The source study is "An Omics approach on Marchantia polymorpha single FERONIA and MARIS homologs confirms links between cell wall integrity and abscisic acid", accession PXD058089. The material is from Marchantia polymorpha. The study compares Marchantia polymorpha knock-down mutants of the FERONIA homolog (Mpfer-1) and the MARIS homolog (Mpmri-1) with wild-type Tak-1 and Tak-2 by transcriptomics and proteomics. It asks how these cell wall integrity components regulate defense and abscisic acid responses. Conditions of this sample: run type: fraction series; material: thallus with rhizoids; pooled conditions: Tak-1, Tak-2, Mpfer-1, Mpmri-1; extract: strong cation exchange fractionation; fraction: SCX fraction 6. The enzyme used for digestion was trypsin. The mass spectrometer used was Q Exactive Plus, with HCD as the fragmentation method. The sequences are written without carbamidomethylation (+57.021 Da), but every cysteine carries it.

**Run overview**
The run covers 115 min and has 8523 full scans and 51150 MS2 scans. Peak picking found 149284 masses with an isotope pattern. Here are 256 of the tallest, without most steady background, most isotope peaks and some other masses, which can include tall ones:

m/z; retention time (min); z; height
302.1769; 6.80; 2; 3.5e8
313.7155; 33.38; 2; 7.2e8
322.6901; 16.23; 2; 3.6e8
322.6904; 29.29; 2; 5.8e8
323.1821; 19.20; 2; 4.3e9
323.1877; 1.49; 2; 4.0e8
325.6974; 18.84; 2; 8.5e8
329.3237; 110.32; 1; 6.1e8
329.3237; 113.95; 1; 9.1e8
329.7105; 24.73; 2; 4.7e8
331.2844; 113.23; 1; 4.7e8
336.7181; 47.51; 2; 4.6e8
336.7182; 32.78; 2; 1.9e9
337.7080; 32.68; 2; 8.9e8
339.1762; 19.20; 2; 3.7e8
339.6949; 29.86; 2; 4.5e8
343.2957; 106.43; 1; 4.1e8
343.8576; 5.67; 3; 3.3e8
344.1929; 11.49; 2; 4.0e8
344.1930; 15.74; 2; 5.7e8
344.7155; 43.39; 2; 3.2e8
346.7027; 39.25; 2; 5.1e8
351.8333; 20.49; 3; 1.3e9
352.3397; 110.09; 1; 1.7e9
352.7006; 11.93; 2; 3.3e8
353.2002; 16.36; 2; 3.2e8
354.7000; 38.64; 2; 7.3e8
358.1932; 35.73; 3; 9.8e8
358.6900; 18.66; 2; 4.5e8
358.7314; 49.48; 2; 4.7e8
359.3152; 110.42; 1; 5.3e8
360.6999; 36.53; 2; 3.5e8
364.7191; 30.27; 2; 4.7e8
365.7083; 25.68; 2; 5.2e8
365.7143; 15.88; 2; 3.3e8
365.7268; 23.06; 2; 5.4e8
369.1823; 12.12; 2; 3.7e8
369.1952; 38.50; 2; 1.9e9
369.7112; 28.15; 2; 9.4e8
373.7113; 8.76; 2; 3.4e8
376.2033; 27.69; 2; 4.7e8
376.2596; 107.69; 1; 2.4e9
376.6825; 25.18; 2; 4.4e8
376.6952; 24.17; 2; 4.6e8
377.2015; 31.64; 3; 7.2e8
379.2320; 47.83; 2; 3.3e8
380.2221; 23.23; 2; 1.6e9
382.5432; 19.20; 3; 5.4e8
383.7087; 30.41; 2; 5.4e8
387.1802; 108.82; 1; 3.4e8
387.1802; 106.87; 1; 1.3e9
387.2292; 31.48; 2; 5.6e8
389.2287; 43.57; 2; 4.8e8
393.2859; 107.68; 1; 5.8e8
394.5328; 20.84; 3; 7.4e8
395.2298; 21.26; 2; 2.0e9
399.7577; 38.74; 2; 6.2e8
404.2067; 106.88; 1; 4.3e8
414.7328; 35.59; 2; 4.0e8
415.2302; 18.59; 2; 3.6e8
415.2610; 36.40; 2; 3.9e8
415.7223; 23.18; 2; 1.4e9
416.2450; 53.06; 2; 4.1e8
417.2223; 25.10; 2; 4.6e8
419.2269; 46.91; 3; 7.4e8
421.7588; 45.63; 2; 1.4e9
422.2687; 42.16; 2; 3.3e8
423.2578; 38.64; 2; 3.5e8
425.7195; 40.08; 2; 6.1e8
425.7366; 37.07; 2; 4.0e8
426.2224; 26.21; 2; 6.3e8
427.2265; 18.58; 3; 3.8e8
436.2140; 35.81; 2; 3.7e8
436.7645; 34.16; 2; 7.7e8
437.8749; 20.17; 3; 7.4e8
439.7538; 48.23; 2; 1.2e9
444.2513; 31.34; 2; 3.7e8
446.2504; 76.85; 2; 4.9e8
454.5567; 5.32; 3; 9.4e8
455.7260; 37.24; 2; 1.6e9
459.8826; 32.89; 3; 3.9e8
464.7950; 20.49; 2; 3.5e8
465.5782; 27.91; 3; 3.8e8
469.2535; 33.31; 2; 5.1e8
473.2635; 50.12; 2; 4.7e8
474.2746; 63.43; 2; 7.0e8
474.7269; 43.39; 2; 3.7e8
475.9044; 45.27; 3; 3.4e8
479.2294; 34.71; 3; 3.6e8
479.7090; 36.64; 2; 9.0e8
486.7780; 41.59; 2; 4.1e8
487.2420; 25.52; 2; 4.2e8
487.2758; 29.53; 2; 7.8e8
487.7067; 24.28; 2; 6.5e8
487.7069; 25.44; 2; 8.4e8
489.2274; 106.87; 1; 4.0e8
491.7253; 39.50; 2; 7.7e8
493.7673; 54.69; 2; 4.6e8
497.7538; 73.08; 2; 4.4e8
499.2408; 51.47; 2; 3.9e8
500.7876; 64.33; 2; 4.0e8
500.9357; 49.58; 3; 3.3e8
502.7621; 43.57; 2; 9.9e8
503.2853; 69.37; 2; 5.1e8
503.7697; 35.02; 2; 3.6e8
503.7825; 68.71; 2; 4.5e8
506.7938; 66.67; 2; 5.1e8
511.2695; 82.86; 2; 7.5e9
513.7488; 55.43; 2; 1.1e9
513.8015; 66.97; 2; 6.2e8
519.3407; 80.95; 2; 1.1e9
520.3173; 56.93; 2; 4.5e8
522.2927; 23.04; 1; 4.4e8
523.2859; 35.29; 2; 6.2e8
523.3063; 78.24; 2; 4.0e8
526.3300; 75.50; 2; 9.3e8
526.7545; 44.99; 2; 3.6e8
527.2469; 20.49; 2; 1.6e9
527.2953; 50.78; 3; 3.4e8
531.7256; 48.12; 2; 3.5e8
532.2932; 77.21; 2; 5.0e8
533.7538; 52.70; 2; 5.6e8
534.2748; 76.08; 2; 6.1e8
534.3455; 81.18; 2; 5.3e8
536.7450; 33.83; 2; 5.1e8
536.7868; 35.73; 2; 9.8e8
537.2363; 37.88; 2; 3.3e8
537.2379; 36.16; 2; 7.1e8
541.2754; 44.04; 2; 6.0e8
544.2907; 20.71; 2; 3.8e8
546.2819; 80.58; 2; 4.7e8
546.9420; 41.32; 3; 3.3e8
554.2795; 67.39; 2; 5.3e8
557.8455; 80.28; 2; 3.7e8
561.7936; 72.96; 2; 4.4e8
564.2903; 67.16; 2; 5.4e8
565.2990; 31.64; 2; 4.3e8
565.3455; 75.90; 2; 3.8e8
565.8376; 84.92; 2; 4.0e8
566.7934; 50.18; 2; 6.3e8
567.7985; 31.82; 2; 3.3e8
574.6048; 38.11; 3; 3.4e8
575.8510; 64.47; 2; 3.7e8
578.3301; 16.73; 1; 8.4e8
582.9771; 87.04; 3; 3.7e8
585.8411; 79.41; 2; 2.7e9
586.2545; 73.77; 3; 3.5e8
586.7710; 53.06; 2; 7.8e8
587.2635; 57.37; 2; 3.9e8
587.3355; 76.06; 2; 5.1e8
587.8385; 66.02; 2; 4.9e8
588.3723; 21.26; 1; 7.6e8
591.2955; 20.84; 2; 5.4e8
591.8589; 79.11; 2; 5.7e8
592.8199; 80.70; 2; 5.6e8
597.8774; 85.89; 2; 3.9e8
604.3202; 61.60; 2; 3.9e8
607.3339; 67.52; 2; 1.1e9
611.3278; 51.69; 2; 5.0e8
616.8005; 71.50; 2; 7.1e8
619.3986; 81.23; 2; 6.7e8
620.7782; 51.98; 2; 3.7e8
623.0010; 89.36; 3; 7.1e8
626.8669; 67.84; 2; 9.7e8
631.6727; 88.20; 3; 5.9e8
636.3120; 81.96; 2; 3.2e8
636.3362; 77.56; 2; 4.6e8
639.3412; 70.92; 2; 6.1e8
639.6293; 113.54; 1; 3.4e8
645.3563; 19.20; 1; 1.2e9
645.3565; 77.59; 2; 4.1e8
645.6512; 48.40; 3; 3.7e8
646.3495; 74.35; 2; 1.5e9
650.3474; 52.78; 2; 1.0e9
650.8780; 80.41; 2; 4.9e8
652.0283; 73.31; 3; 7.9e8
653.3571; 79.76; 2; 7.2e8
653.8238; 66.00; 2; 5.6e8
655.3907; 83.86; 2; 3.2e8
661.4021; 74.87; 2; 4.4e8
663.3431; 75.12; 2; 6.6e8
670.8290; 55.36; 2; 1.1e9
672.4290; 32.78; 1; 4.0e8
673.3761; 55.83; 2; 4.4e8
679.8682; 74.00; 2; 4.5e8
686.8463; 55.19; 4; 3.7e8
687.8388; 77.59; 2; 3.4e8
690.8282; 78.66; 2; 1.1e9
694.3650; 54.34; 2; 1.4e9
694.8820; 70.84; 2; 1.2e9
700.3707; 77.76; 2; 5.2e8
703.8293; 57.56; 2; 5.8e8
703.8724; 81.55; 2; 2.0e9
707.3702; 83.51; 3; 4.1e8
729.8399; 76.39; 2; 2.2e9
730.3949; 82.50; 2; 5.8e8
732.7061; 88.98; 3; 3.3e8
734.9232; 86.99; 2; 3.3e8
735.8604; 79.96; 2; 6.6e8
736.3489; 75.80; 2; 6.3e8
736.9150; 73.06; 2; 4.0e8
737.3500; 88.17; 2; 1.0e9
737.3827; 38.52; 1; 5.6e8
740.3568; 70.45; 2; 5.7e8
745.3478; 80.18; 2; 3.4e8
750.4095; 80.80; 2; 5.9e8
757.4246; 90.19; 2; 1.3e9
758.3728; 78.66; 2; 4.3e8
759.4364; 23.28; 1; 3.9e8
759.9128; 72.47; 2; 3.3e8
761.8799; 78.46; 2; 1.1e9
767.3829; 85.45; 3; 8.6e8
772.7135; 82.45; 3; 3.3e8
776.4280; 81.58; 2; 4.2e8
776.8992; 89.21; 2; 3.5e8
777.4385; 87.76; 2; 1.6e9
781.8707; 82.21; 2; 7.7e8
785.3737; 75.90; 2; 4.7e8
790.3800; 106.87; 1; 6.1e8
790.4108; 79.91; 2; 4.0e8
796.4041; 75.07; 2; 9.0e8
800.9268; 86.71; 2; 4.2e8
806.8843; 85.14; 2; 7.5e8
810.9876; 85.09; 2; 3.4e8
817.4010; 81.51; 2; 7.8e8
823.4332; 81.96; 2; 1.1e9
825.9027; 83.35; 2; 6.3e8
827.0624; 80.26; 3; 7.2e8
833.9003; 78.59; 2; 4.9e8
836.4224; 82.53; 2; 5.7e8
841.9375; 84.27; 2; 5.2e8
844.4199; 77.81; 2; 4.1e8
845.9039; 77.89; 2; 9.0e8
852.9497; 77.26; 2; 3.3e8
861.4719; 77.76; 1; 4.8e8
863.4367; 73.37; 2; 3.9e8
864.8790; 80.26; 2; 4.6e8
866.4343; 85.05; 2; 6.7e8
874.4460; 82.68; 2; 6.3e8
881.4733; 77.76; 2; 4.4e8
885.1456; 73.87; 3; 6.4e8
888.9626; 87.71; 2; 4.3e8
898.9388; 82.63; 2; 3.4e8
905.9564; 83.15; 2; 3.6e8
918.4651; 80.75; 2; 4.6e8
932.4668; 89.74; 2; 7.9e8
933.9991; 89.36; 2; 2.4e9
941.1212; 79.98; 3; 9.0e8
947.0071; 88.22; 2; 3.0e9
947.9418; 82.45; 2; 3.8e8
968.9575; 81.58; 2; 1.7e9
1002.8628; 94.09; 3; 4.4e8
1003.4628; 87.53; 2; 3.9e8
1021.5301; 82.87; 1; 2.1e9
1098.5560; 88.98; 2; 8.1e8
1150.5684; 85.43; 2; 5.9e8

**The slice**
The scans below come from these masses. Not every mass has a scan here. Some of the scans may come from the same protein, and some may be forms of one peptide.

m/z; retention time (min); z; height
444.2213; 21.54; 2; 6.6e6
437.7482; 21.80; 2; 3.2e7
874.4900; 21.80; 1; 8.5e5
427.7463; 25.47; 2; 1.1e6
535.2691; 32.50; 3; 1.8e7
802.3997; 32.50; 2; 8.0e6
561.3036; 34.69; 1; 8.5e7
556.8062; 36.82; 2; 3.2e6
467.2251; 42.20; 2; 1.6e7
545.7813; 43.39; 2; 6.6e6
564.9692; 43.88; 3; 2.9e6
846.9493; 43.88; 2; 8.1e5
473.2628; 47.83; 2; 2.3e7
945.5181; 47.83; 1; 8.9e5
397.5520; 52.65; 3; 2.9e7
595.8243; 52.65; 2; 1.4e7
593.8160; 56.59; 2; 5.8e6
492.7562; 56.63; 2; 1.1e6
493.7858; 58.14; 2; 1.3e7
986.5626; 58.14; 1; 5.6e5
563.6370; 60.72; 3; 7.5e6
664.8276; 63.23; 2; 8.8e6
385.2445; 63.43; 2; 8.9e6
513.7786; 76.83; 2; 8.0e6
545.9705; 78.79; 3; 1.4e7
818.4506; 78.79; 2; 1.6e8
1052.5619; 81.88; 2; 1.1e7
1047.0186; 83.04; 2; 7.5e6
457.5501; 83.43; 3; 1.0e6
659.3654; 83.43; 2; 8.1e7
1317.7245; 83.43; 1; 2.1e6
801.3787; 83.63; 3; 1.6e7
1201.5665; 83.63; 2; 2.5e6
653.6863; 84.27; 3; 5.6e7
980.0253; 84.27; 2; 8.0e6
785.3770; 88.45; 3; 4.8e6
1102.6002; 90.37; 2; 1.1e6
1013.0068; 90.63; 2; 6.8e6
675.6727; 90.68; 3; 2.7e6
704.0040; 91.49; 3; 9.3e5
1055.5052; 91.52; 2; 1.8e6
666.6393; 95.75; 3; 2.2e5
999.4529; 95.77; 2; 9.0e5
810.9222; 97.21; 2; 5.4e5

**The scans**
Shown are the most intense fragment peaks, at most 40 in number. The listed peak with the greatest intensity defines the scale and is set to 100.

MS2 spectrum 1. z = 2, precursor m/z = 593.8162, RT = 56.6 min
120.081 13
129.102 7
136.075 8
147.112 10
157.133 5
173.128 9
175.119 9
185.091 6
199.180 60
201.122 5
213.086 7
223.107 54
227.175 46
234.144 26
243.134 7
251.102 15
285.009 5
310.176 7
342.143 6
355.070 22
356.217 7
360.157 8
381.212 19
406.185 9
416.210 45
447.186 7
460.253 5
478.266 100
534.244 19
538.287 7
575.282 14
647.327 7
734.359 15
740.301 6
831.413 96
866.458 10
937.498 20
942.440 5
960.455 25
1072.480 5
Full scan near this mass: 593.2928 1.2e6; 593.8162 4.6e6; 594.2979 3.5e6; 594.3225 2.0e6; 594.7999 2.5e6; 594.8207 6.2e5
Peak assignments: 175.119 y1, 406.185 y3, 534.244 y4, 647.327 y5, 734.359 y6, 831.413 y7, 416.210 y7^2+, 960.455 y8, 227.175 b2, 356.217 b3, 942.440 y8-18, 199.180 a2, 173.128 internal SL-28, 185.091 internal PS, 201.122 internal SL, 243.134 internal LE
Potential peptides: {"LLEPSLQCAR": 0.99}
Source protein: Dynamin-related protein3 (DRP3, A0A1V1FSE1)

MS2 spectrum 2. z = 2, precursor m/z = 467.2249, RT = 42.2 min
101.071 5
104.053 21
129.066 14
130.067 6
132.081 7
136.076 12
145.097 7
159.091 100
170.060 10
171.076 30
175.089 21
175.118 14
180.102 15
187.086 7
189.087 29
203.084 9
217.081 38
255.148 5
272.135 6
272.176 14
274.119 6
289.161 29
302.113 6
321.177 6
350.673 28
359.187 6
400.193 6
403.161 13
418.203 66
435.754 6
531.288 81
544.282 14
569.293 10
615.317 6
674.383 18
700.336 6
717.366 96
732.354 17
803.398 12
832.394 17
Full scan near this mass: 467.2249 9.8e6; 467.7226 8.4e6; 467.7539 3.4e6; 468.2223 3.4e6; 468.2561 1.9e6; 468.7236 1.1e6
Peak assignments: 175.118 y1, 289.161 y2, 418.203 y3, 531.288 y4, 717.366 y5, 359.187 y5^2+, 832.394 y6, 217.081 b2, 403.161 b3, 272.135 y2-17, 400.193 y3-18, 700.336 y5-17, 350.673 y5-17^2+, 189.087 a2, 274.119 internal DW-28, 302.113 internal DW, 159.091 W immonium
Potential peptides: {"TDWIENR": 0.99}
Source protein: arginine--tRNA ligase (AXG93_3459s1170, A0A176W4C6)

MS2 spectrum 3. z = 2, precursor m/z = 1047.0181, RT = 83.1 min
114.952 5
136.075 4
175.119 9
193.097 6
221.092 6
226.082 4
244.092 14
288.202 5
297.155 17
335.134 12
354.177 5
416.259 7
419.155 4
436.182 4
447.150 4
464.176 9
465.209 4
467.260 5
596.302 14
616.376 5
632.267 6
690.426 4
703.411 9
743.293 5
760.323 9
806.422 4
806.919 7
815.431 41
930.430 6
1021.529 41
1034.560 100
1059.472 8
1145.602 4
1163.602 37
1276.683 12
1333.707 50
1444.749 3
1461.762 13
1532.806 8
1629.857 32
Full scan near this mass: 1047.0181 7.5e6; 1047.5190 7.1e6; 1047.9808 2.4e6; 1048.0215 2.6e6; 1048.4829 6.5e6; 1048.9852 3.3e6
Peak assignments: 175.119 y1, 288.202 y2, 416.259 y3, 616.376 y5, 703.411 y6, 1034.560 y9, 1163.602 y10, 1276.683 y11, 1333.707 y12, 1461.762 y13, 1532.806 y14, 1629.857 y15, 815.431 y15^2+, 221.092 b2, 335.134 b3, 464.176 b4, 632.267 b6, 760.323 b7, 930.430 b9, 1059.472 b10, 1145.602 y10-18, 1444.749 y13-17, 806.422 y15-18^2+, 806.919 y15-17^2+, 447.150 b4-17, 743.293 b7-17, 193.097 a2, 436.182 a4, 226.082 internal NE-18, 244.092 internal NE, 297.155 internal PAQ, 354.177 internal PAQG, 467.260 internal PAQGL, 596.302 internal PAQGLE, 136.075 Y immonium
Potential peptides: {"GYNEPAQGLEPSFSSIQLR": 0.99}
Source protein: Dynamin-related protein3 (DRP3, A0A1V1FSE1)

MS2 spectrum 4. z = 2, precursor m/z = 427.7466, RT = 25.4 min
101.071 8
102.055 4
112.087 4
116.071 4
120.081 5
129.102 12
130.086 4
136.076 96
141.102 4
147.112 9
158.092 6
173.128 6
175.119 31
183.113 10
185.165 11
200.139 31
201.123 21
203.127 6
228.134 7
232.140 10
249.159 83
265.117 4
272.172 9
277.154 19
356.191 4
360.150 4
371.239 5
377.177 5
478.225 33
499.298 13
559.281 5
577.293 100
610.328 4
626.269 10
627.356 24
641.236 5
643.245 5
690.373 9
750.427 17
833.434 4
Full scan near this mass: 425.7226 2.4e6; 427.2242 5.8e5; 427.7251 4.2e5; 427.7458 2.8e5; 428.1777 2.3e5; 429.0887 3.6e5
Peak assignments: 175.119 y1, 272.172 y2, 371.239 y3, 499.298 y4, 627.356 y5, 228.134 b2, 356.191 b3, 158.092 y1-17, 610.328 y5-17, 200.139 a2, 101.071 Q immonium, 112.087 R-17 immonium
Potential peptides: {"NLQQVPR": 0.90}
Source protein: GS catalytic domain-containing protein (AXG93_2396s1130, A0A176VEE0)

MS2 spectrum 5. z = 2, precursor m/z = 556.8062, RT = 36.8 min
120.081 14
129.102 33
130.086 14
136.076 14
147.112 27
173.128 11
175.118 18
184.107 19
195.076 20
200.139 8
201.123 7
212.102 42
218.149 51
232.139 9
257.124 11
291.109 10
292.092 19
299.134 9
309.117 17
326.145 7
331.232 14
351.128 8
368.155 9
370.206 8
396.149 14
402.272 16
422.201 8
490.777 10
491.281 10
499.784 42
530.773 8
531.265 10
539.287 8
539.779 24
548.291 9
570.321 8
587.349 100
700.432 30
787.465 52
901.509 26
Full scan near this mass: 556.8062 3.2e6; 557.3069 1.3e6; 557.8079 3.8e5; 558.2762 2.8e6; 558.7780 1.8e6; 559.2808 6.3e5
Peak assignments: 147.112 y1, 218.149 y2, 331.232 y3, 402.272 y4, 587.349 y6, 700.432 y7, 787.465 y8, 901.509 y9, 499.784 y10^2+, 212.102 b2, 326.145 b3, 129.102 y1-18, 130.086 y1-17, 200.139 y2-18, 201.123 y2-17, 570.321 y6-17, 490.777 y10-18^2+, 195.076 b2-17, 309.117 b3-17, 396.149 b4-17, 184.107 a2, 548.291 p-17^2+, 257.124 internal GQA, 299.134 internal PNS, 370.206 internal IGQA, 491.281 y10-18^2+ M+1
Potential peptides: {"NPNSIGQAIAK": 0.99}
Source protein: arginine--tRNA ligase (AXG93_3459s1170, A0A176W4C6)

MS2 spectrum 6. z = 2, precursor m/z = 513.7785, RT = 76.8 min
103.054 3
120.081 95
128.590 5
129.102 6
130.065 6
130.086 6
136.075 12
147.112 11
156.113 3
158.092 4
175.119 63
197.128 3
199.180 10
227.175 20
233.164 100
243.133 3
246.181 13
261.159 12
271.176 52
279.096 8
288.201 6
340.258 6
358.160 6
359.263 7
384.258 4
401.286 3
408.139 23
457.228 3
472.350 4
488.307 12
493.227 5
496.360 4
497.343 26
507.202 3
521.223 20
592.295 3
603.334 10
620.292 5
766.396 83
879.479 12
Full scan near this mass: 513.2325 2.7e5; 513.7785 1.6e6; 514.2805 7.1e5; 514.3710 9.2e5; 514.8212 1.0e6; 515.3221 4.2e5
Peak assignments: 147.112 y1, 246.181 y2, 359.263 y3, 488.307 y4, 603.334 y5, 766.396 y6, 879.479 y7, 261.159 b2, 129.102 y1-18, 130.086 y1-17, 233.164 a2, 243.133 internal EL, 279.096 internal YD, 358.160 internal DEL, 408.139 internal YDE, 457.228 internal DELV, 521.223 internal IYDE, 120.081 F immonium, 136.075 Y immonium
Potential peptides: {"FIYDELVK": 0.99}
Source protein: Dynamin-related protein3 (DRP3, A0A1V1FSE1)

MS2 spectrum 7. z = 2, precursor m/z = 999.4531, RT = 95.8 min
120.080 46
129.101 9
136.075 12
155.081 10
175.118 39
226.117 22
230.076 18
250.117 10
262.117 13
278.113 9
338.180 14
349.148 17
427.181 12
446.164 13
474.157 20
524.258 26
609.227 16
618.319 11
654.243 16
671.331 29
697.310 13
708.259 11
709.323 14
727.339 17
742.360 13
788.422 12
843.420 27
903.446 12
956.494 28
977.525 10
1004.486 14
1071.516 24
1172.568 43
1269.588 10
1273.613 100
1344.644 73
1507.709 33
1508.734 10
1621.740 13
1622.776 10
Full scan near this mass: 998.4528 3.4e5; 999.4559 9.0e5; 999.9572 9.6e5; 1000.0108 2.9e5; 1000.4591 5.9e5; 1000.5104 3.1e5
Peak assignments: 175.118 y1, 338.180 y2, 524.258 y3, 671.331 y4, 742.360 y5, 843.420 y6, 956.494 y7, 1071.516 y8, 1172.568 y9, 1273.613 y10, 1344.644 y11, 1507.709 y12, 1621.740 y13, 230.076 b3, 654.243 b6, 474.157 b5-17, 708.259 b7-17, 250.117 internal NY-28, 262.117 internal FN, 278.113 internal NY, 349.148 internal NYA, 120.080 F immonium, 136.075 Y immonium
Potential peptides: {"DGGFNYATTDLTAFWYR": 0.99}
Source protein: arginine--tRNA ligase (AXG93_3459s1170, A0A176W4C6)

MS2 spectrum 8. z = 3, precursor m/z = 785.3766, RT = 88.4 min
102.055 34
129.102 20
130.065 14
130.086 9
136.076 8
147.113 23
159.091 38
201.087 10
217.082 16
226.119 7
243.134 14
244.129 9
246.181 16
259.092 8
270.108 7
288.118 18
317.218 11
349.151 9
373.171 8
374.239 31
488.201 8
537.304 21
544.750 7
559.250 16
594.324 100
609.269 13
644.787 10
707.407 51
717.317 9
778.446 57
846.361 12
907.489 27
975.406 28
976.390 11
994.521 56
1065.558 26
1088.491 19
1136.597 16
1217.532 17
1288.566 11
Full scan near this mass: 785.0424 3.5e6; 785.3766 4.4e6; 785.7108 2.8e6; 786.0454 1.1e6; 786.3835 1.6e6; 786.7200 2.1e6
Peak assignments: 147.113 y1, 246.181 y2, 317.218 y3, 374.239 y4, 537.304 y5, 594.324 y6, 707.407 y7, 778.446 y8, 907.489 y9, 994.521 y10, 1065.558 y11, 1136.597 y12, 244.129 b2, 373.171 b3, 559.250 b4, 717.317 b6, 846.361 b7, 975.406 b8, 488.201 b8^2+, 1088.491 b9, 544.750 b9^2+, 1217.532 b10, 609.269 b10^2+, 1288.566 b11, 644.787 b11^2+, 129.102 y1-18, 130.086 y1-17, 226.119 b2-18, 201.087 internal AE, 217.082 internal SE, 243.134 internal EL, 259.092 internal EE, 270.108 internal SAE-18, 288.118 internal SAE, 349.151 internal GYGA, 102.055 E immonium, 136.076 Y immonium, 159.091 W immonium
Potential peptides: {"DKEWSAEELEAASEALGYGAVK via the M+1 peak": 0.99}
Source protein: arginine--tRNA ligase (AXG93_3459s1170, A0A176W4C6)

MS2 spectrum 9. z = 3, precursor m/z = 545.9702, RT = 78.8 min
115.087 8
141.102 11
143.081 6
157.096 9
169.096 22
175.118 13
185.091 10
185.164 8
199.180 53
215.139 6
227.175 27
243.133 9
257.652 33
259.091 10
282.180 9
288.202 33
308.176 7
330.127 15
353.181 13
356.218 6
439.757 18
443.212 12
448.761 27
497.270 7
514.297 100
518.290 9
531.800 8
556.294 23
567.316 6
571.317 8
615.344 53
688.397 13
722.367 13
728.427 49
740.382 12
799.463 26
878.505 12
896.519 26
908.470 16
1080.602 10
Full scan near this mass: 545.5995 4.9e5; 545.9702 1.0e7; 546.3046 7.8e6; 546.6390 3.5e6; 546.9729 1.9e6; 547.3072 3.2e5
Peak assignments: 175.118 y1, 288.202 y2, 514.297 y4, 257.652 y4^2+, 615.344 y5, 308.176 y5^2+, 728.427 y6, 799.463 y7, 896.519 y8, 448.761 y8^2+, 1080.602 y10, 227.175 b2, 356.218 b3, 556.294 b5, 740.382 b7, 908.470 b9, 497.270 y4-17, 878.505 y8-18, 439.757 y8-18^2+, 531.800 y10-18^2+, 567.316 y11-18^2+, 722.367 b7-18, 199.180 a2, 141.102 internal AP-28, 157.096 internal PS-28, 169.096 internal AP, 185.091 internal PS, 215.139 internal LT, 243.133 internal LE, 259.091 internal EE, 282.180 internal PAL, 330.127 internal EEA, 353.181 internal APSP, 443.212 internal LEEA
Potential peptides: {"LLEEAPSPALTPELR": 0.99}
Source protein: Biotin carboxylase (AXG93_669s1170, A0A176W9Z8)

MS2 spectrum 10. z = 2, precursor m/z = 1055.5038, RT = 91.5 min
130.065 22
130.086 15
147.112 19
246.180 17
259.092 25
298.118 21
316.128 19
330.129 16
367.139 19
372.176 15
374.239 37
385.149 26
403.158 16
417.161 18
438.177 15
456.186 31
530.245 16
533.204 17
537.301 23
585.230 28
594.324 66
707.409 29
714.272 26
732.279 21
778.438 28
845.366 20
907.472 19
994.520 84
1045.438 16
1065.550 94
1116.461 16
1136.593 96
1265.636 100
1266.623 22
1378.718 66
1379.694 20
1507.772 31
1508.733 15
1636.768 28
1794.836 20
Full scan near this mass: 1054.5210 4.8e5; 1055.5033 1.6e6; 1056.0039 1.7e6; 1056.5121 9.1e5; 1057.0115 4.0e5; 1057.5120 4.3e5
Peak assignments: 147.112 y1, 246.180 y2, 374.239 y4, 537.301 y5, 594.324 y6, 707.409 y7, 778.438 y8, 994.520 y10, 1065.550 y11, 1136.593 y12, 1265.636 y13, 1378.718 y14, 1507.772 y15, 316.128 b2, 403.158 b3, 732.279 b6, 845.366 b7, 1045.438 b9, 130.086 y1-17, 298.118 b2-18, 385.149 b3-18, 456.186 b4-18, 585.230 b5-18, 714.272 b6-18, 259.092 internal EE, 330.129 internal AEE, 372.176 internal EEL, 417.161 internal SAEE
Potential peptides: {"EWSAEELEAASEALGYGAVK": 0.99}
Source protein: arginine--tRNA ligase (AXG93_3459s1170, A0A176W4C6)

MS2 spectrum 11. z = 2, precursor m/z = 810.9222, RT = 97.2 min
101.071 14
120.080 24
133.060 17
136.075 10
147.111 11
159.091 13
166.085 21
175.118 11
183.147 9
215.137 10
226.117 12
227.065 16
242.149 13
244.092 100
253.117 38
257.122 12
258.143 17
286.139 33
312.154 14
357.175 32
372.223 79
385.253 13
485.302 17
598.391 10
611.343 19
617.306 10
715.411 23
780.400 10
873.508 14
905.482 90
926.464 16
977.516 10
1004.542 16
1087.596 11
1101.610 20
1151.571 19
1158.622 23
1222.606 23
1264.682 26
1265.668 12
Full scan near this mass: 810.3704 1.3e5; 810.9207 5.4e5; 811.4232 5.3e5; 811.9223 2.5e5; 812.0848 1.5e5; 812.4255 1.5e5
Peak assignments: 166.085 y1, 253.117 y2, 611.343 b6, 926.464 b8, 780.400 b7-17, 101.071 Q immonium, 120.080 F immonium, 159.091 W immonium
Potential peptides: {"VLQQAAWELDTLSF": 0.90}
Source protein: Dynamin-related protein3 (DRP3, A0A1V1FSE1)

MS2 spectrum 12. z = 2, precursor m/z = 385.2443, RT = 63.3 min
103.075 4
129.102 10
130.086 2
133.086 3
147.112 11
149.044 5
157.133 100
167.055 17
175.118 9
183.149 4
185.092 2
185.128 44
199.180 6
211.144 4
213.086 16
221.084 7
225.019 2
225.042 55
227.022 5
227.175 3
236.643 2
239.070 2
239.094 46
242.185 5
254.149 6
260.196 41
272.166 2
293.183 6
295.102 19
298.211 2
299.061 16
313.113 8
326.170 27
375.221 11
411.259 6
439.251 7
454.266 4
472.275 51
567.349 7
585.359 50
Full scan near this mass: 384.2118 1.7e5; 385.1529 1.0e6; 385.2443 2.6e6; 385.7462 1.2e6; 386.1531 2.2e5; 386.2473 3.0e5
Peak assignments: 147.112 y1, 260.196 y2, 375.221 y3, 472.275 y4, 236.643 y4^2+, 585.359 y5, 293.183 y5^2+, 185.128 b2, 298.211 b3, 129.102 y1-18, 130.086 y1-17, 242.185 y2-18, 454.266 y4-18, 567.349 y5-18, 157.133 a2, 183.149 internal LP-28, 185.092 internal PD-28, 199.180 internal IL-28, 211.144 internal LP, 213.086 internal PD, 227.175 internal IL, 326.170 internal LPD, 439.251 internal ILPD
Potential peptides: {"AILPDLK": 0.99}
Source protein: Dynamin-related protein3 (DRP3, A0A1V1FSE1)

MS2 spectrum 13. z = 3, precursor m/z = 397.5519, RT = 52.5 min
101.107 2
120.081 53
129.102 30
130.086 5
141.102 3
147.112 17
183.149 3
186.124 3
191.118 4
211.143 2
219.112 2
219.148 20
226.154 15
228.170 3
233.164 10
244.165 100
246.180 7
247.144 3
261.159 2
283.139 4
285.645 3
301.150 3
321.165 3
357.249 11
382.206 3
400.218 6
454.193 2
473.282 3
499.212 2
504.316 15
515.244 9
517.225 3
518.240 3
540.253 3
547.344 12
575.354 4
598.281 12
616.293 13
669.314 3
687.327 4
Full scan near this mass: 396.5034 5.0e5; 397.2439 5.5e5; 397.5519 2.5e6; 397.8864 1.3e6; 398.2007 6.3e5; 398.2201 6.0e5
Peak assignments: 147.112 y1, 244.165 y2, 357.249 y3, 504.316 y4, 575.354 y5, 301.150 b3, 400.218 b4, 515.244 b5, 616.293 b6, 687.327 b7, 129.102 y1-18, 130.086 y1-17, 226.154 y2-18, 283.139 b3-18, 382.206 b4-18, 598.281 b6-18, 669.314 b7-18, 183.149 internal IP-28, 186.124 internal GK, 191.118 internal AF-28, 211.143 internal IP, 219.112 internal AF, 228.170 internal KV, 233.164 internal FI-28, 261.159 internal FI, 101.107 K immonium, 120.081 F immonium
Potential peptides: {"DGKVDTAFIPK": 0.99}
Source protein: Biotin carboxylase (AXG93_669s1170, A0A176W9Z8)

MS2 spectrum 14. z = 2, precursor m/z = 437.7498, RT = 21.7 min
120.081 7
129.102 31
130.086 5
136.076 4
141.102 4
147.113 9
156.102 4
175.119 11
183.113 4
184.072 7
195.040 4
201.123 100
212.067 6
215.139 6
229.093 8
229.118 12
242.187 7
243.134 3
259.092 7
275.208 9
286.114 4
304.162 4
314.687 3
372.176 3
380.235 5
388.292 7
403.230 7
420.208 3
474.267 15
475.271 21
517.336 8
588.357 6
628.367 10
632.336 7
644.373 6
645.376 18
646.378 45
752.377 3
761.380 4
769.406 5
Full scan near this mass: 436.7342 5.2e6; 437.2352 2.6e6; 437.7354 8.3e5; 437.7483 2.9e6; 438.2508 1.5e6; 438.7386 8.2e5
Peak assignments: 147.113 y1, 275.208 y2, 388.292 y3, 517.336 y4, 646.378 y5, 380.235 y6^2+, 229.118 b2, 129.102 y1-18, 130.086 y1-17, 628.367 y5-18, 314.687 y5-18^2+, 201.123 a2, 215.139 internal IE-28, 242.187 internal LK, 243.134 internal IE, 259.092 internal EE, 372.176 internal IEE
Potential peptides: {"DIEELKK": 0.99}
Source protein: arginine--tRNA ligase (AXG93_3459s1170, A0A176W4C6)
Apparently also in the isolation window: NNGLAVER (2+), giving 175.119 y1, 229.093 b2, 286.114 b3, 304.162 y2, 403.230 y3, 474.267 y4, 644.373 y6

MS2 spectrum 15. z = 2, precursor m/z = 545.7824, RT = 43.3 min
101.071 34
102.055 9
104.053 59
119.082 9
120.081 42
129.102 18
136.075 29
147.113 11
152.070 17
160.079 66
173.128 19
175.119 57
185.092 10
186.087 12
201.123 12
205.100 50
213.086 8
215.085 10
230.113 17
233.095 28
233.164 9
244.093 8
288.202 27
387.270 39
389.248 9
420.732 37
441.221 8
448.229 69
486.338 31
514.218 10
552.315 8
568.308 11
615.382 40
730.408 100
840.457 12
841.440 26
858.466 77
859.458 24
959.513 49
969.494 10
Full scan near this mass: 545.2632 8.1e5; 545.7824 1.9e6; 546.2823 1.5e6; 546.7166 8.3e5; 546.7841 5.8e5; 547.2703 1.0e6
Peak assignments: 175.119 y1, 288.202 y2, 387.270 y3, 486.338 y4, 615.382 y5, 730.408 y6, 858.466 y7, 959.513 y8, 233.095 b2, 840.457 y7-18, 841.440 y7-17, 420.732 y7-18^2+, 215.085 b2-18, 205.100 a2, 230.113 internal TQ, 244.093 internal QD, 101.071 Q immonium, 102.055 E immonium, 104.053 M immonium
Potential peptides: {"MTQDEVVIR": 0.99}
Source protein: Biotin carboxylase (AXG93_669s1170, A0A176W9Z8)

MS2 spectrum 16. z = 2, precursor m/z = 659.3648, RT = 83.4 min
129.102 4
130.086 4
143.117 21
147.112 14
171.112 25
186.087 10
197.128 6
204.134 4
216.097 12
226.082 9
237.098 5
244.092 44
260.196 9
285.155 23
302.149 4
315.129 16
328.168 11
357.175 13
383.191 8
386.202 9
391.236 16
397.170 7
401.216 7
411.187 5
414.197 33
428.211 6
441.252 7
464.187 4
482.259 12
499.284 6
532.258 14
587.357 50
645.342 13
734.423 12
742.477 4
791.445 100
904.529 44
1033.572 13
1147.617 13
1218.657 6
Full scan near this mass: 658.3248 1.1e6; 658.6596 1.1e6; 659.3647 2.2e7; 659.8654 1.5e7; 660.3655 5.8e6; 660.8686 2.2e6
Peak assignments: 147.112 y1, 260.196 y2, 391.236 y3, 587.357 y5, 734.423 y6, 791.445 y7, 904.529 y8, 1033.572 y9, 1147.617 y10, 1218.657 y11, 171.112 b2, 285.155 b3, 414.197 b4, 129.102 y1-18, 130.086 y1-17, 397.170 b4-17, 143.117 a2, 386.202 a4, 186.087 internal AN, 197.128 internal PV, 216.097 internal NE-28, 226.082 internal NE-18, 244.092 internal NE, 302.149 internal GFP, 315.129 internal ANE, 328.168 internal PVM, 357.175 internal NEI, 401.216 internal GFPV, 428.211 internal ANEI, 441.252 internal PVMI
Potential peptides: {"VANEIGFPVMIK": 0.99}
Source protein: Biotin carboxylase (AXG93_669s1170, A0A176W9Z8)

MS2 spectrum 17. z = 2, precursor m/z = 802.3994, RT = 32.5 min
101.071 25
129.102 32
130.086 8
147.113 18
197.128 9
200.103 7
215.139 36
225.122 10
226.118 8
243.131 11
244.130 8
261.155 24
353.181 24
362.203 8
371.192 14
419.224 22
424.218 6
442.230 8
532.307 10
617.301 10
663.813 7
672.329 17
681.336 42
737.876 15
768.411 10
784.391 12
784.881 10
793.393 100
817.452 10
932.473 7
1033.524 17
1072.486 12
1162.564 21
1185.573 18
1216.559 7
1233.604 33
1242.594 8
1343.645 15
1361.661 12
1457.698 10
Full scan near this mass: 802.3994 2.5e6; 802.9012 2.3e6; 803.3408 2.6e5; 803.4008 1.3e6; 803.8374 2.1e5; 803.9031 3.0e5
Peak assignments: 147.113 y1, 261.155 y2, 362.203 y3, 419.224 y4, 532.307 y5, 817.452 y7, 932.473 y8, 1033.524 y9, 1162.564 y10, 1233.604 y11, 617.301 y11^2+, 1361.661 y12, 681.336 y12^2+, 737.876 y13^2+, 243.131 b2, 371.192 b3, 442.230 b4, 1072.486 b9, 1185.573 b10, 1242.594 b11, 1343.645 b12, 1457.698 b13, 129.102 y1-18, 130.086 y1-17, 244.130 y2-17, 225.122 b2-18, 353.181 b3-18, 424.218 b4-18, 663.813 b12-17^2+, 215.139 a2, 793.393 p-18^2+, 200.103 internal QA, 101.071 Q immonium
Potential peptides: {"EIQAETDRELGTNK": 0.99}
Source protein: Dynamin-related protein3 (DRP3, A0A1V1FSE1)

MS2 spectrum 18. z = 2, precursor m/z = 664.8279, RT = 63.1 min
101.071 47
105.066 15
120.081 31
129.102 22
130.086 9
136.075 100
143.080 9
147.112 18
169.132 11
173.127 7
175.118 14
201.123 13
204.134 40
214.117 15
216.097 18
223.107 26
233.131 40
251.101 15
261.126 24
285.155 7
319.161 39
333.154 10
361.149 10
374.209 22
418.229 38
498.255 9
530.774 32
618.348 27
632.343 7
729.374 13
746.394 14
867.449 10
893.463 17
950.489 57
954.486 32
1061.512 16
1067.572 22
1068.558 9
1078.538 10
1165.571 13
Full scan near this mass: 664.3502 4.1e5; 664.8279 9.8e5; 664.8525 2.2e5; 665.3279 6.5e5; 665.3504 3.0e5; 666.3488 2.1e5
Peak assignments: 147.112 y1, 204.134 y2, 319.161 y3, 418.229 y4, 618.348 y6, 746.394 y7, 893.463 y8, 950.489 y9, 1078.538 y10, 1165.571 y11, 251.101 b2, 129.102 y1-18, 130.086 y1-17, 729.374 y7-17, 1061.512 y10-17, 530.774 y10-18^2+, 361.149 b3-18, 223.107 a2, 173.127 internal SI-28, 201.123 internal SI, 216.097 internal SQ, 333.154 internal QGF, 101.071 Q immonium, 120.081 F immonium, 136.075 Y immonium
Potential peptides: {"YSQGFQSIVDGK": 0.99}
Source protein: Dynamin-related protein3 (DRP3, A0A1V1FSE1)

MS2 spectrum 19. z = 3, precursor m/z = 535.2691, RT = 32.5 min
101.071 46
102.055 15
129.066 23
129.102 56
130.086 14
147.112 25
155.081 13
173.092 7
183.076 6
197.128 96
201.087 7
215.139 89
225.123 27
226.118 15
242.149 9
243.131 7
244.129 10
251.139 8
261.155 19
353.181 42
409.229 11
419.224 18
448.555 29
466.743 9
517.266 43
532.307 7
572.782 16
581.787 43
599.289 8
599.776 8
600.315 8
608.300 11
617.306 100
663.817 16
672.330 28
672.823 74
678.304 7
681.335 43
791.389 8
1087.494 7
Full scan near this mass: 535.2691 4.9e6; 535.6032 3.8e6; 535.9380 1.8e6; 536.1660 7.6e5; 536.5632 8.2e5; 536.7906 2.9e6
Same neutral mass as scan 17, in a different charge state and at about the same time. The peaks in common include scan 17's b2, y1, y2, y4, y5, y11^2+ and y12^2+.
Peak assignments: 147.112 y1, 261.155 y2, 419.224 y4, 532.307 y5, 409.229 y7^2+, 466.743 y8^2+, 517.266 y9^2+, 581.787 y10^2+, 617.306 y11^2+, 681.335 y12^2+, 243.131 b2, 129.102 y1-18, 130.086 y1-17, 244.129 y2-17, 173.092 y3-17^2+, 572.782 y10-18^2+, 608.300 y11-18^2+, 672.823 y12-17^2+, 225.123 b2-18, 353.181 b3-18, 663.817 b12-17^2+, 102.055 a1, 215.139 a2, 183.076 internal AE-18, 201.087 internal AE, 242.149 internal IQ, 101.071 Q immonium
Potential peptides: {"EIQAETDRELGTNK": 0.99}
Source protein: Dynamin-related protein3 (DRP3, A0A1V1FSE1)

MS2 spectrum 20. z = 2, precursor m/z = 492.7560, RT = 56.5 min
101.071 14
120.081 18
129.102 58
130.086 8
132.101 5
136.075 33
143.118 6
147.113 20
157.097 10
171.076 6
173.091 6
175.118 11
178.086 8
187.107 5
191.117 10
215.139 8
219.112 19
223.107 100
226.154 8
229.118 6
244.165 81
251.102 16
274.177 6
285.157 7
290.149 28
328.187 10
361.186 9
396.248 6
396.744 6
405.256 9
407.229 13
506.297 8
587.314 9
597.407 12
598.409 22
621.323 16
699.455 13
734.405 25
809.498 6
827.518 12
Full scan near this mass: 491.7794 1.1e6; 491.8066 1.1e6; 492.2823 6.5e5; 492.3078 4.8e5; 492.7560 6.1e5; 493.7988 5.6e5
Peak assignments: 147.113 y1, 244.165 y2, 407.229 y3, 506.297 y4, 621.323 y5, 734.405 y6, 251.102 b2, 129.102 y1-18, 130.086 y1-17, 226.154 y2-18, 223.107 a2, 229.118 internal ID, 328.187 internal IDV, 136.075 Y immonium
Potential peptides: {"SYIDVYPK": 0.99}
Source protein: Lipase (AXG93_3593s1010, A0A176WTV6)

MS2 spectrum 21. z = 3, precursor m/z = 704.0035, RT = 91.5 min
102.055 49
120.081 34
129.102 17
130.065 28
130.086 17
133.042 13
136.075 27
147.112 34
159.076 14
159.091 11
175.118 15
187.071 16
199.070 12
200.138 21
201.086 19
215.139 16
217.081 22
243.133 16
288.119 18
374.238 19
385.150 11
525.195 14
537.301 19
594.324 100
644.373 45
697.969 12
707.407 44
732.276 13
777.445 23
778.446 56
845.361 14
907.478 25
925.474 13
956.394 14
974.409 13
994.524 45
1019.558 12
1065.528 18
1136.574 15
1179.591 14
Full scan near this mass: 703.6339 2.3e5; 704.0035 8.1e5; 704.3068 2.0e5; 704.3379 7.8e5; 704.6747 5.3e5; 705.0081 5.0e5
The same neutral mass as scan 10, in a different charge state and at about the same time. The peaks in common include that scan's y1, y4, y5, y6, y7, y8, y10 and y12.
Peak assignments: 147.112 y1, 374.238 y4, 537.301 y5, 594.324 y6, 707.407 y7, 778.446 y8, 907.478 y9, 994.524 y10, 1136.574 y12, 732.276 b6, 845.361 b7, 974.409 b8, 129.102 y1-18, 130.086 y1-17, 385.150 b3-18, 956.394 b8-18, 102.055 a1, 159.076 internal SA, 199.070 internal SE-18, 201.086 internal AE, 215.139 internal EL-28, 217.081 internal SE, 243.133 internal EL, 288.119 internal SAE, 136.075 Y immonium, 159.091 W immonium
Potential peptides: {"EWSAEELEAASEALGYGAVK": 0.98}
Source protein: arginine--tRNA ligase (AXG93_3459s1170, A0A176W4C6)

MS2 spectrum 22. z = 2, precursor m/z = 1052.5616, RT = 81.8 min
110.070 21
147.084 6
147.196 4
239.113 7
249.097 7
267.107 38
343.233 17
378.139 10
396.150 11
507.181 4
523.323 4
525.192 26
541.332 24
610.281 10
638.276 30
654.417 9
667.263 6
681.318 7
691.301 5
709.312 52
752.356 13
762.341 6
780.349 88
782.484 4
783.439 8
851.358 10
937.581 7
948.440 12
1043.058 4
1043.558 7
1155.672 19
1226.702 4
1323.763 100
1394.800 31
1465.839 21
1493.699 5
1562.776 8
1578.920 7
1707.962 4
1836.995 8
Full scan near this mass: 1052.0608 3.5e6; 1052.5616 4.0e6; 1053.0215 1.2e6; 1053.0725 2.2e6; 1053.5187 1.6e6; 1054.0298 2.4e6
Peak assignments: 343.233 y3, 541.332 y5, 654.417 y6, 1155.672 y10, 1226.702 y11, 1323.763 y12, 1394.800 y13, 1465.839 y14, 1578.920 y15, 1707.962 y16, 1836.995 y17, 267.107 b2, 396.150 b3, 525.192 b4, 638.276 b5, 709.312 b6, 780.349 b7, 948.440 b9, 1562.776 b14, 523.323 y5-18, 249.097 b2-18, 378.139 b3-18, 507.181 b4-18, 691.301 b6-18, 762.341 b7-18, 239.113 a2, 610.281 a5, 681.318 a6, 752.356 a7, 1043.058 p-18^2+, 110.070 H immonium, 1043.558 p-18^2+ M+1
Potential peptides: {"HEEELAAPAPYIQLPTPVK via the M+1 peak": 0.99}
Source protein: Biotin carboxylase (AXG93_669s1170, A0A176W9Z8)

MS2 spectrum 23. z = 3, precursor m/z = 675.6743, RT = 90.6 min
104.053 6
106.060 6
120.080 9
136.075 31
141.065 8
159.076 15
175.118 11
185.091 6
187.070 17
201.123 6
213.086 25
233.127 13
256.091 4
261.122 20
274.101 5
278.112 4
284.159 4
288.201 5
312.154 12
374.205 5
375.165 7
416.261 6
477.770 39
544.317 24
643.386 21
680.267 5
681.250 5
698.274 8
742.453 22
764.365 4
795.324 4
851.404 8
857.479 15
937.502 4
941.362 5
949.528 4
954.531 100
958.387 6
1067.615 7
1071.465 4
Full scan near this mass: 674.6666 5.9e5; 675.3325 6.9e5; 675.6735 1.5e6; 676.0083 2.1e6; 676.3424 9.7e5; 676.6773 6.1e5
Peak assignments: 175.118 y1, 288.201 y2, 416.261 y3, 544.317 y4, 643.386 y5, 742.453 y6, 857.479 y7, 954.531 y8, 477.770 y8^2+, 1067.615 y9, 187.070 b2, 274.101 b3, 698.274 b6, 795.324 b7, 958.387 b8, 1071.465 b9, 937.502 y8-17, 256.091 b3-18, 680.267 b6-18, 681.250 b6-17, 941.362 b8-17, 159.076 a2, 185.091 internal PD-28, 213.086 internal PD, 233.127 internal PY-28, 261.122 internal PY, 278.112 internal YN, 312.154 internal PDV, 374.205 internal PYI, 375.165 internal YNP, 120.080 F immonium, 136.075 Y immonium
Potential peptides: {"GESFYNPYIPDVVQQLR": 0.99}
Source protein: arginine--tRNA ligase (AXG93_3459s1170, A0A176W4C6)

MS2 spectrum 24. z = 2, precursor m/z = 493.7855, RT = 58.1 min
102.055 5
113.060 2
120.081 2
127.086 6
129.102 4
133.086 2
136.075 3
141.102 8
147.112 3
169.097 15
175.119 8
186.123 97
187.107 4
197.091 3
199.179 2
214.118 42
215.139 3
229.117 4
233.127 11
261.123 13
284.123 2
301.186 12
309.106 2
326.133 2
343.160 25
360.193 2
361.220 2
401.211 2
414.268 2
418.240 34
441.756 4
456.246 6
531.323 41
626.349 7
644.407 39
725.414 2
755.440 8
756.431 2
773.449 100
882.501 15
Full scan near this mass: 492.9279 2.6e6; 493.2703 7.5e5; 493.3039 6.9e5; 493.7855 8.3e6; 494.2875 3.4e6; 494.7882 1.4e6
Peak assignments: 175.119 y1, 361.220 y3, 418.240 y4, 531.323 y5, 644.407 y6, 773.449 y7, 214.118 b2, 343.160 b3, 456.246 b4, 626.349 b6, 401.211 y4-17, 755.440 y7-18, 197.091 b2-17, 326.133 b3-17, 186.123 a2, 169.097 internal SV-18, 187.107 internal SV, 229.117 internal VE, 102.055 E immonium
Potential peptides: {"NVEILGSVR": 0.99}
Source protein: arginine--tRNA ligase (AXG93_3459s1170, A0A176W4C6)

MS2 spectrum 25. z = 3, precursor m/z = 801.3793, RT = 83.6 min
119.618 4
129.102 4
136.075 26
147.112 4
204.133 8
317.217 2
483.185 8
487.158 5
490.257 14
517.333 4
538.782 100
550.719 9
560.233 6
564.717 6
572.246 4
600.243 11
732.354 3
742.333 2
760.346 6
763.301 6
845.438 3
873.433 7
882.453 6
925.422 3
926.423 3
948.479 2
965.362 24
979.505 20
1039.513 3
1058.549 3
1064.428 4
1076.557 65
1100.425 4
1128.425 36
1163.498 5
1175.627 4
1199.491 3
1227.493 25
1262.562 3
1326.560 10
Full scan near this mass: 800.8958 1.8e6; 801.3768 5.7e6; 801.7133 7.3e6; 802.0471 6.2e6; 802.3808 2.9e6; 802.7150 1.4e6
Peak assignments: 147.112 y1, 204.133 y2, 317.217 y3, 517.333 y5, 882.453 y8, 979.505 y9, 490.257 y9^2+, 1076.557 y10, 538.782 y10^2+, 1175.627 y11, 487.158 b4, 600.243 b5, 763.301 b6, 965.362 b8, 483.185 b8^2+, 1128.425 b9, 564.717 b9^2+, 1227.493 b10, 1326.560 b11, 129.102 y1-18, 1058.549 y10-18, 1064.428 b9-64, 1163.498 b10-64, 1262.562 b11-64, 572.246 a5, 1100.425 a9, 1199.491 a10, 560.233 internal PPSYD, 136.075 Y immonium
Potential peptides: {"M[+15.9949]DSHIYSDYVVPPSYDSLLGK": 0.99}
Source protein: Biotin carboxylase (AXG93_669s1170, A0A176W9Z8)

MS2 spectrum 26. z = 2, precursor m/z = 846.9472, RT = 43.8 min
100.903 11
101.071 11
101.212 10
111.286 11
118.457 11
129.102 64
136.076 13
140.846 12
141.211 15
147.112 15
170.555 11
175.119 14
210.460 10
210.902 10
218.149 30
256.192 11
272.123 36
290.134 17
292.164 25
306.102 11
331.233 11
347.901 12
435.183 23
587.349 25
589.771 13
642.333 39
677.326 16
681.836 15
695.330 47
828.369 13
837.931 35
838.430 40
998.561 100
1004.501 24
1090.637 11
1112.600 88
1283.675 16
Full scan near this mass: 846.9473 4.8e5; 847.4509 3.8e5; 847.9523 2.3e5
Against scan 5, the neutral mass is about 580.28 Da heavier. Recurring here: scan 5's y1, y2, y3 and y6.
Peak assignments: 147.112 y1, 218.149 y2, 331.233 y3, 587.349 y6, 998.561 y10, 1112.600 y11, 290.134 b3, 695.330 b6, 681.836 b13^2+, 129.102 y1-18, 272.123 b3-18, 435.183 b4-18, 677.326 b6-18, 838.430 p-17^2+, 292.164 internal YK, 101.071 Q immonium, 136.076 Y immonium
Potential peptides: {"STTYKNPNSIGQAIAK": 0.90}
Source protein: arginine--tRNA ligase (AXG93_3459s1170, A0A176W4C6)

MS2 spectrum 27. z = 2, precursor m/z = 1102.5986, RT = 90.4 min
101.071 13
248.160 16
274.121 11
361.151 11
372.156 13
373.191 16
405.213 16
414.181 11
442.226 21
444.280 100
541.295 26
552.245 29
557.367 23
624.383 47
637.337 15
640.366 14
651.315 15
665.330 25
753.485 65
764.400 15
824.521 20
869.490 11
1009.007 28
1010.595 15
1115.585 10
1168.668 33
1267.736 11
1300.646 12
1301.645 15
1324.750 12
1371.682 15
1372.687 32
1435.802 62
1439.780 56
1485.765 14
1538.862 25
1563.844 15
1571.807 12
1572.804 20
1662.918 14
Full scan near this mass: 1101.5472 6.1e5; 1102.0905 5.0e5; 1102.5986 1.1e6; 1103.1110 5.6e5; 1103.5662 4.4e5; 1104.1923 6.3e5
Peak assignments: 248.160 y2, 444.280 y4, 557.367 y5, 753.485 y7, 824.521 y8, 1010.595 y9, 1168.668 y11, 1267.736 y12, 1324.750 y13, 1439.780 y14, 1538.862 y15, 405.213 b3, 552.245 b4, 665.330 b5, 764.400 b6, 637.337 a5, 101.071 Q immonium
Potential peptides: {"IYQM[+15.9949]LVN[+0.9840]GVGTWAPVLPVTK via the M+1 peak": 0.90}
Source protein: arginine--tRNA ligase (AXG93_3459s1170, A0A176W4C6)

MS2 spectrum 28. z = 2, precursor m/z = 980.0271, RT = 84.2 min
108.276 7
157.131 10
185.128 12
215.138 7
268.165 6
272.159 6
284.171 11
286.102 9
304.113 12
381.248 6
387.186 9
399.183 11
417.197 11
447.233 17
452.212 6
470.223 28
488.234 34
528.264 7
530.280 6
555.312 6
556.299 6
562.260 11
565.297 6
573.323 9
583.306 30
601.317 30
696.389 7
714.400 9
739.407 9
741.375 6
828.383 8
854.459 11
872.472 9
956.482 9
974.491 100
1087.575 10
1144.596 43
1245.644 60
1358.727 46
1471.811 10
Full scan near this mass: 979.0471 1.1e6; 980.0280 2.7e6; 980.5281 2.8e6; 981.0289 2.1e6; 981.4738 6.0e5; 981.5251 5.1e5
Peak assignments: 284.171 y2, 447.233 y3, 562.260 y4, 974.491 y8, 1087.575 y9, 1144.596 y10, 1245.644 y11, 1358.727 y12, 1471.811 y13, 185.128 b2, 272.159 b3, 387.186 b4, 488.234 b5, 601.317 b6, 714.400 b7, 872.472 b9, 956.482 y8-18, 470.223 b5-18, 583.306 b6-18, 696.389 b7-18, 854.459 b9-18, 157.131 a2, 573.323 a6, 215.138 internal TI, 268.165 internal GIP, 286.102 internal SDT-18, 304.113 internal SDT, 417.197 internal LSDT, 528.264 internal PTTLD
Potential peptides: {"ALSDTIITGIPTTLDYHK": 0.99}
Source protein: Biotin carboxylase (AXG93_669s1170, A0A176W9Z8)

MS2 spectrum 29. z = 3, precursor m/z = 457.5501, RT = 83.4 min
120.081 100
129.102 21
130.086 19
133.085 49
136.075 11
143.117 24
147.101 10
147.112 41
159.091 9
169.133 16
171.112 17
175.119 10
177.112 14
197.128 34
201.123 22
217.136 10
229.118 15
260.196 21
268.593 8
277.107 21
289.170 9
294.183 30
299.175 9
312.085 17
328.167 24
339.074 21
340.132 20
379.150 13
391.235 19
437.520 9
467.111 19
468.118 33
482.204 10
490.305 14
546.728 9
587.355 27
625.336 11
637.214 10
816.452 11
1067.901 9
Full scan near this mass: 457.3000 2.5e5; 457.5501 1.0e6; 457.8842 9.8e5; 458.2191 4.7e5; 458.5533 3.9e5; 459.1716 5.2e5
Against scan 16, the neutral mass is about 52.91 Da heavier. The peaks in common include that scan's b2, y1, y2, y3 and y5. Shifted by that mass: scan 16's b4 to 467.111.
Peak assignments: 147.112 y1, 260.196 y2, 391.235 y3, 490.305 y4, 587.355 y5, 294.183 y5^2+, 171.112 b2, 467.111 b4, 637.214 b6, 129.102 y1-18, 130.086 y1-17, 143.117 a2, 169.133 internal PV-28, 197.128 internal PV, 328.167 internal PVM, 120.081 F immonium
Potential peptides: {"VANEIGFPVMIK with an iron(III) ion in place of three protons (+52.911 Da) (unlocalised)": 0.90}
Source protein: Biotin carboxylase (AXG93_669s1170, A0A176W9Z8)

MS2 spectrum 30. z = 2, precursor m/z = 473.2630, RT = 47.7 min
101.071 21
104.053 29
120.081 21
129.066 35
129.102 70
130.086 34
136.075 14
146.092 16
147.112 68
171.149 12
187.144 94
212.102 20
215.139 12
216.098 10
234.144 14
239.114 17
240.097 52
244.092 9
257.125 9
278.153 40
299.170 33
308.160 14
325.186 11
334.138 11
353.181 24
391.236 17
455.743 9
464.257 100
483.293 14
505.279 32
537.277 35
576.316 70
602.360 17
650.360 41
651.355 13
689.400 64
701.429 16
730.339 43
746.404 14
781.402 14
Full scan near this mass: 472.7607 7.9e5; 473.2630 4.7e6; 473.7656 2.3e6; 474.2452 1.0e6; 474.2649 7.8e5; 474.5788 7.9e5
Peak assignments: 147.112 y1, 278.153 y2, 391.236 y3, 505.279 y4, 576.316 y5, 689.400 y6, 257.125 b2, 129.102 y1-18, 130.086 y1-17, 239.114 b2-18, 240.097 b2-17, 353.181 b3-17, 537.277 b5-18, 650.360 b6-18, 781.402 b7-18, 101.071 a1, 464.257 p-18^2+, 299.170 internal LAN, 104.053 M immonium
Potential peptides: {"QQLANLMK": 0.99}
Source protein: arginine--tRNA ligase (AXG93_3459s1170, A0A176W4C6)

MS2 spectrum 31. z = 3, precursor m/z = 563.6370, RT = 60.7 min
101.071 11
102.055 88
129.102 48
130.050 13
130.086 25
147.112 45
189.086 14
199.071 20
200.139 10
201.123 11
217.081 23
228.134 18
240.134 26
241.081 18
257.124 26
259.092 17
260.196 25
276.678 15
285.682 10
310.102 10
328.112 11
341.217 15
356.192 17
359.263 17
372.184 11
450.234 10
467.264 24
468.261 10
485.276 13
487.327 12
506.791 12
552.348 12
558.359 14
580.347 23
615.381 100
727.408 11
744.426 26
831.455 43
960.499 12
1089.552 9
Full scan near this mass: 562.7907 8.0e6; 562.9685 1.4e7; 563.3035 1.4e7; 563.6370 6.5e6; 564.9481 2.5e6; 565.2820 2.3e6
Peak assignments: 147.112 y1, 260.196 y2, 359.263 y3, 487.327 y4, 558.359 y5, 615.381 y6, 744.426 y7, 831.455 y8, 960.499 y9, 1089.552 y10, 372.184 b3, 485.276 b4, 727.408 b6, 129.102 y1-18, 130.086 y1-17, 240.134 b2-18, 467.264 b4-18, 580.347 b5-18, 102.055 a1, 189.086 internal ES-28, 199.071 internal ES-18, 200.139 internal NL-28, 217.081 internal ES, 228.134 internal NL, 241.081 internal EE-18, 257.124 internal GAQ, 259.092 internal EE, 341.217 internal NLI, 356.192 internal GAQV, 101.071 Q immonium
Potential peptides: {"EKNLIEESEGAQVIK via the M+2 peak": 0.99}
Source protein: arginine--tRNA ligase (AXG93_3459s1170, A0A176W4C6)

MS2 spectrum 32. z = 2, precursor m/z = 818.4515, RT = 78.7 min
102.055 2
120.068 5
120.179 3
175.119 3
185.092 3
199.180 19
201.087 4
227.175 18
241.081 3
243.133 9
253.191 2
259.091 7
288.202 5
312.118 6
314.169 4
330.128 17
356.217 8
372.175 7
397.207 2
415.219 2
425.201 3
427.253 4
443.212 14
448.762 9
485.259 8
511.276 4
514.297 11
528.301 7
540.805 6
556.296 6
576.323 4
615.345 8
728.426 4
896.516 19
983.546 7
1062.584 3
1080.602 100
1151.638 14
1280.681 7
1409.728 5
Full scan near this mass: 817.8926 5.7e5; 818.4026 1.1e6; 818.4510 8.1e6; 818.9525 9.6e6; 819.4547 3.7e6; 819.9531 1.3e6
The same neutral mass as scan 9, at another charge and at about the same time. Recurring here: that scan's y1, y2, y4, y5, y6, y8, y8^2+ and y10.
Peak assignments: 175.119 y1, 288.202 y2, 514.297 y4, 615.345 y5, 728.426 y6, 896.516 y8, 448.762 y8^2+, 983.546 y9, 1080.602 y10, 540.805 y10^2+, 1151.638 y11, 576.323 y11^2+, 1280.681 y12, 1409.728 y13, 227.175 b2, 356.217 b3, 485.259 b4, 556.296 b5, 1062.584 y10-18, 199.180 a2, 528.301 a5, 185.092 internal PS, 201.087 internal EA, 241.081 internal EE-18, 243.133 internal LE, 259.091 internal EE, 312.118 internal EEA-18, 330.128 internal EEA, 372.175 internal LEE, 443.212 internal LEEA, 102.055 E immonium
Potential peptides: {"LLEEAPSPALTPELR": 0.99}
Source protein: Biotin carboxylase (AXG93_669s1170, A0A176W9Z8)

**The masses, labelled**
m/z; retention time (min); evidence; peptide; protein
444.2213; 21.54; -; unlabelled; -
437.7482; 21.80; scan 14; DIEELKK; arginine--tRNA ligase (A0A176W4C6)
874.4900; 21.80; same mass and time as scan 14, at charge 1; DIEELKK; arginine--tRNA ligase (A0A176W4C6)
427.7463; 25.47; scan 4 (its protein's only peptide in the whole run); NLQQVPR; GS catalytic domain-containing protein (A0A176VEE0) (rests on one peptide)
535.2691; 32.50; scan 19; EIQAETDRELGTNK; DRP3
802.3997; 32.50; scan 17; EIQAETDRELGTNK; DRP3
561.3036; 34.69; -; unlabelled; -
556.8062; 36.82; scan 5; NPNSIGQAIAK; arginine--tRNA ligase (A0A176W4C6)
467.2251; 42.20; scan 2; TDWIENR; arginine--tRNA ligase (A0A176W4C6)
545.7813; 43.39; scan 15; MTQDEVVIR; Biotin carboxylase (A0A176W9Z8)
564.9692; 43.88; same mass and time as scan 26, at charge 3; STTYKNPNSIGQAIAK; arginine--tRNA ligase (A0A176W4C6)
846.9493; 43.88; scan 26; STTYKNPNSIGQAIAK; arginine--tRNA ligase (A0A176W4C6)
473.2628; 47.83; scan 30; QQLANLMK; arginine--tRNA ligase (A0A176W4C6)
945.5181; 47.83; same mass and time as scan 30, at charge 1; QQLANLMK; arginine--tRNA ligase (A0A176W4C6)
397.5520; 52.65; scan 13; DGKVDTAFIPK; Biotin carboxylase (A0A176W9Z8)
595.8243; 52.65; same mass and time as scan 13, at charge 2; DGKVDTAFIPK; Biotin carboxylase (A0A176W9Z8)
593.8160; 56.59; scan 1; LLEPSLQCAR; DRP3
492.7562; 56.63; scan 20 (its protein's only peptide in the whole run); SYIDVYPK; Lipase (A0A176WTV6) (rests on one peptide)
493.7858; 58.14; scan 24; NVEILGSVR; arginine--tRNA ligase (A0A176W4C6)
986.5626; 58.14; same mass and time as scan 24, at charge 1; NVEILGSVR; arginine--tRNA ligase (A0A176W4C6)
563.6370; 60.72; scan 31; EKNLIEESEGAQVIK via the M+2 peak; arginine--tRNA ligase (A0A176W4C6)
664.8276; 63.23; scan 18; YSQGFQSIVDGK; DRP3
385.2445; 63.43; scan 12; AILPDLK; DRP3
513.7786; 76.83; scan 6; FIYDELVK; DRP3
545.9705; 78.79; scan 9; LLEEAPSPALTPELR; Biotin carboxylase (A0A176W9Z8)
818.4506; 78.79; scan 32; LLEEAPSPALTPELR; Biotin carboxylase (A0A176W9Z8)
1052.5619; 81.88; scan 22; HEEELAAPAPYIQLPTPVK via the M+1 peak; Biotin carboxylase (A0A176W9Z8)
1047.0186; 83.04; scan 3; GYNEPAQGLEPSFSSIQLR; DRP3
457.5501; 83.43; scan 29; VANEIGFPVMIK, carrying an iron(III) ion in place of three protons (+52.911 Da) at an undetermined site; Biotin carboxylase (A0A176W9Z8)
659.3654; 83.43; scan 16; VANEIGFPVMIK; Biotin carboxylase (A0A176W9Z8)
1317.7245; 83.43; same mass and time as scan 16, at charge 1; VANEIGFPVMIK; Biotin carboxylase (A0A176W9Z8)
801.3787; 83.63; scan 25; M[+15.9949]DSHIYSDYVVPPSYDSLLGK; Biotin carboxylase (A0A176W9Z8)
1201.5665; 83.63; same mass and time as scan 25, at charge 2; M[+15.9949]DSHIYSDYVVPPSYDSLLGK; Biotin carboxylase (A0A176W9Z8)
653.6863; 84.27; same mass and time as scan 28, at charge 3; ALSDTIITGIPTTLDYHK; Biotin carboxylase (A0A176W9Z8)
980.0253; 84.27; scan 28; ALSDTIITGIPTTLDYHK; Biotin carboxylase (A0A176W9Z8)
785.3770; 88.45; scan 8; DKEWSAEELEAASEALGYGAVK via the M+1 peak; arginine--tRNA ligase (A0A176W4C6)
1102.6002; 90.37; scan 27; IYQM[+15.9949]LVN[+0.9840]GVGTWAPVLPVTK via the M+1 peak; arginine--tRNA ligase (A0A176W4C6)
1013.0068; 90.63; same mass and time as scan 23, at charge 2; GESFYNPYIPDVVQQLR; arginine--tRNA ligase (A0A176W4C6)
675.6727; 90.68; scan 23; GESFYNPYIPDVVQQLR; arginine--tRNA ligase (A0A176W4C6)
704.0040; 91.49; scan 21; EWSAEELEAASEALGYGAVK; arginine--tRNA ligase (A0A176W4C6)
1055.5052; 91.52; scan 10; EWSAEELEAASEALGYGAVK; arginine--tRNA ligase (A0A176W4C6)
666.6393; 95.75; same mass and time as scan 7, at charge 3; DGGFNYATTDLTAFWYR; arginine--tRNA ligase (A0A176W4C6)
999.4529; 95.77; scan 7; DGGFNYATTDLTAFWYR; arginine--tRNA ligase (A0A176W4C6)
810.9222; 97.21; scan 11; VLQQAAWELDTLSF; DRP3

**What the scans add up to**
- Scans 1, 3, 6, 11, 12, 17, 18 and 19: 7 peptides of Dynamin-related protein3 (DRP3, A0A1V1FSE1). These scans cover residues 140-153, 331-337, 375-386, 459-476, 648-666 and 761-774 of its 774 residues.
- Scans 2, 5, 7, 8, 10, 14, 21, 23, 24, 26, 27, 30 and 31: 12 peptides of arginine--tRNA ligase (AXG93_3459s1170, A0A176W4C6). These scans cover residues 95-111, 155-170, 195-221, 363-394, 408-424, 514-535 and 582-588 of its 680 residues.
- Scans 9, 13, 15, 16, 22, 25, 28, 29 and 32: 7 peptides of Biotin carboxylase (AXG93_669s1170, A0A176W9Z8). These scans cover residues 244-255, 335-349, 421-429, 466-486, 504-521 and 531-560 of its 567 residues.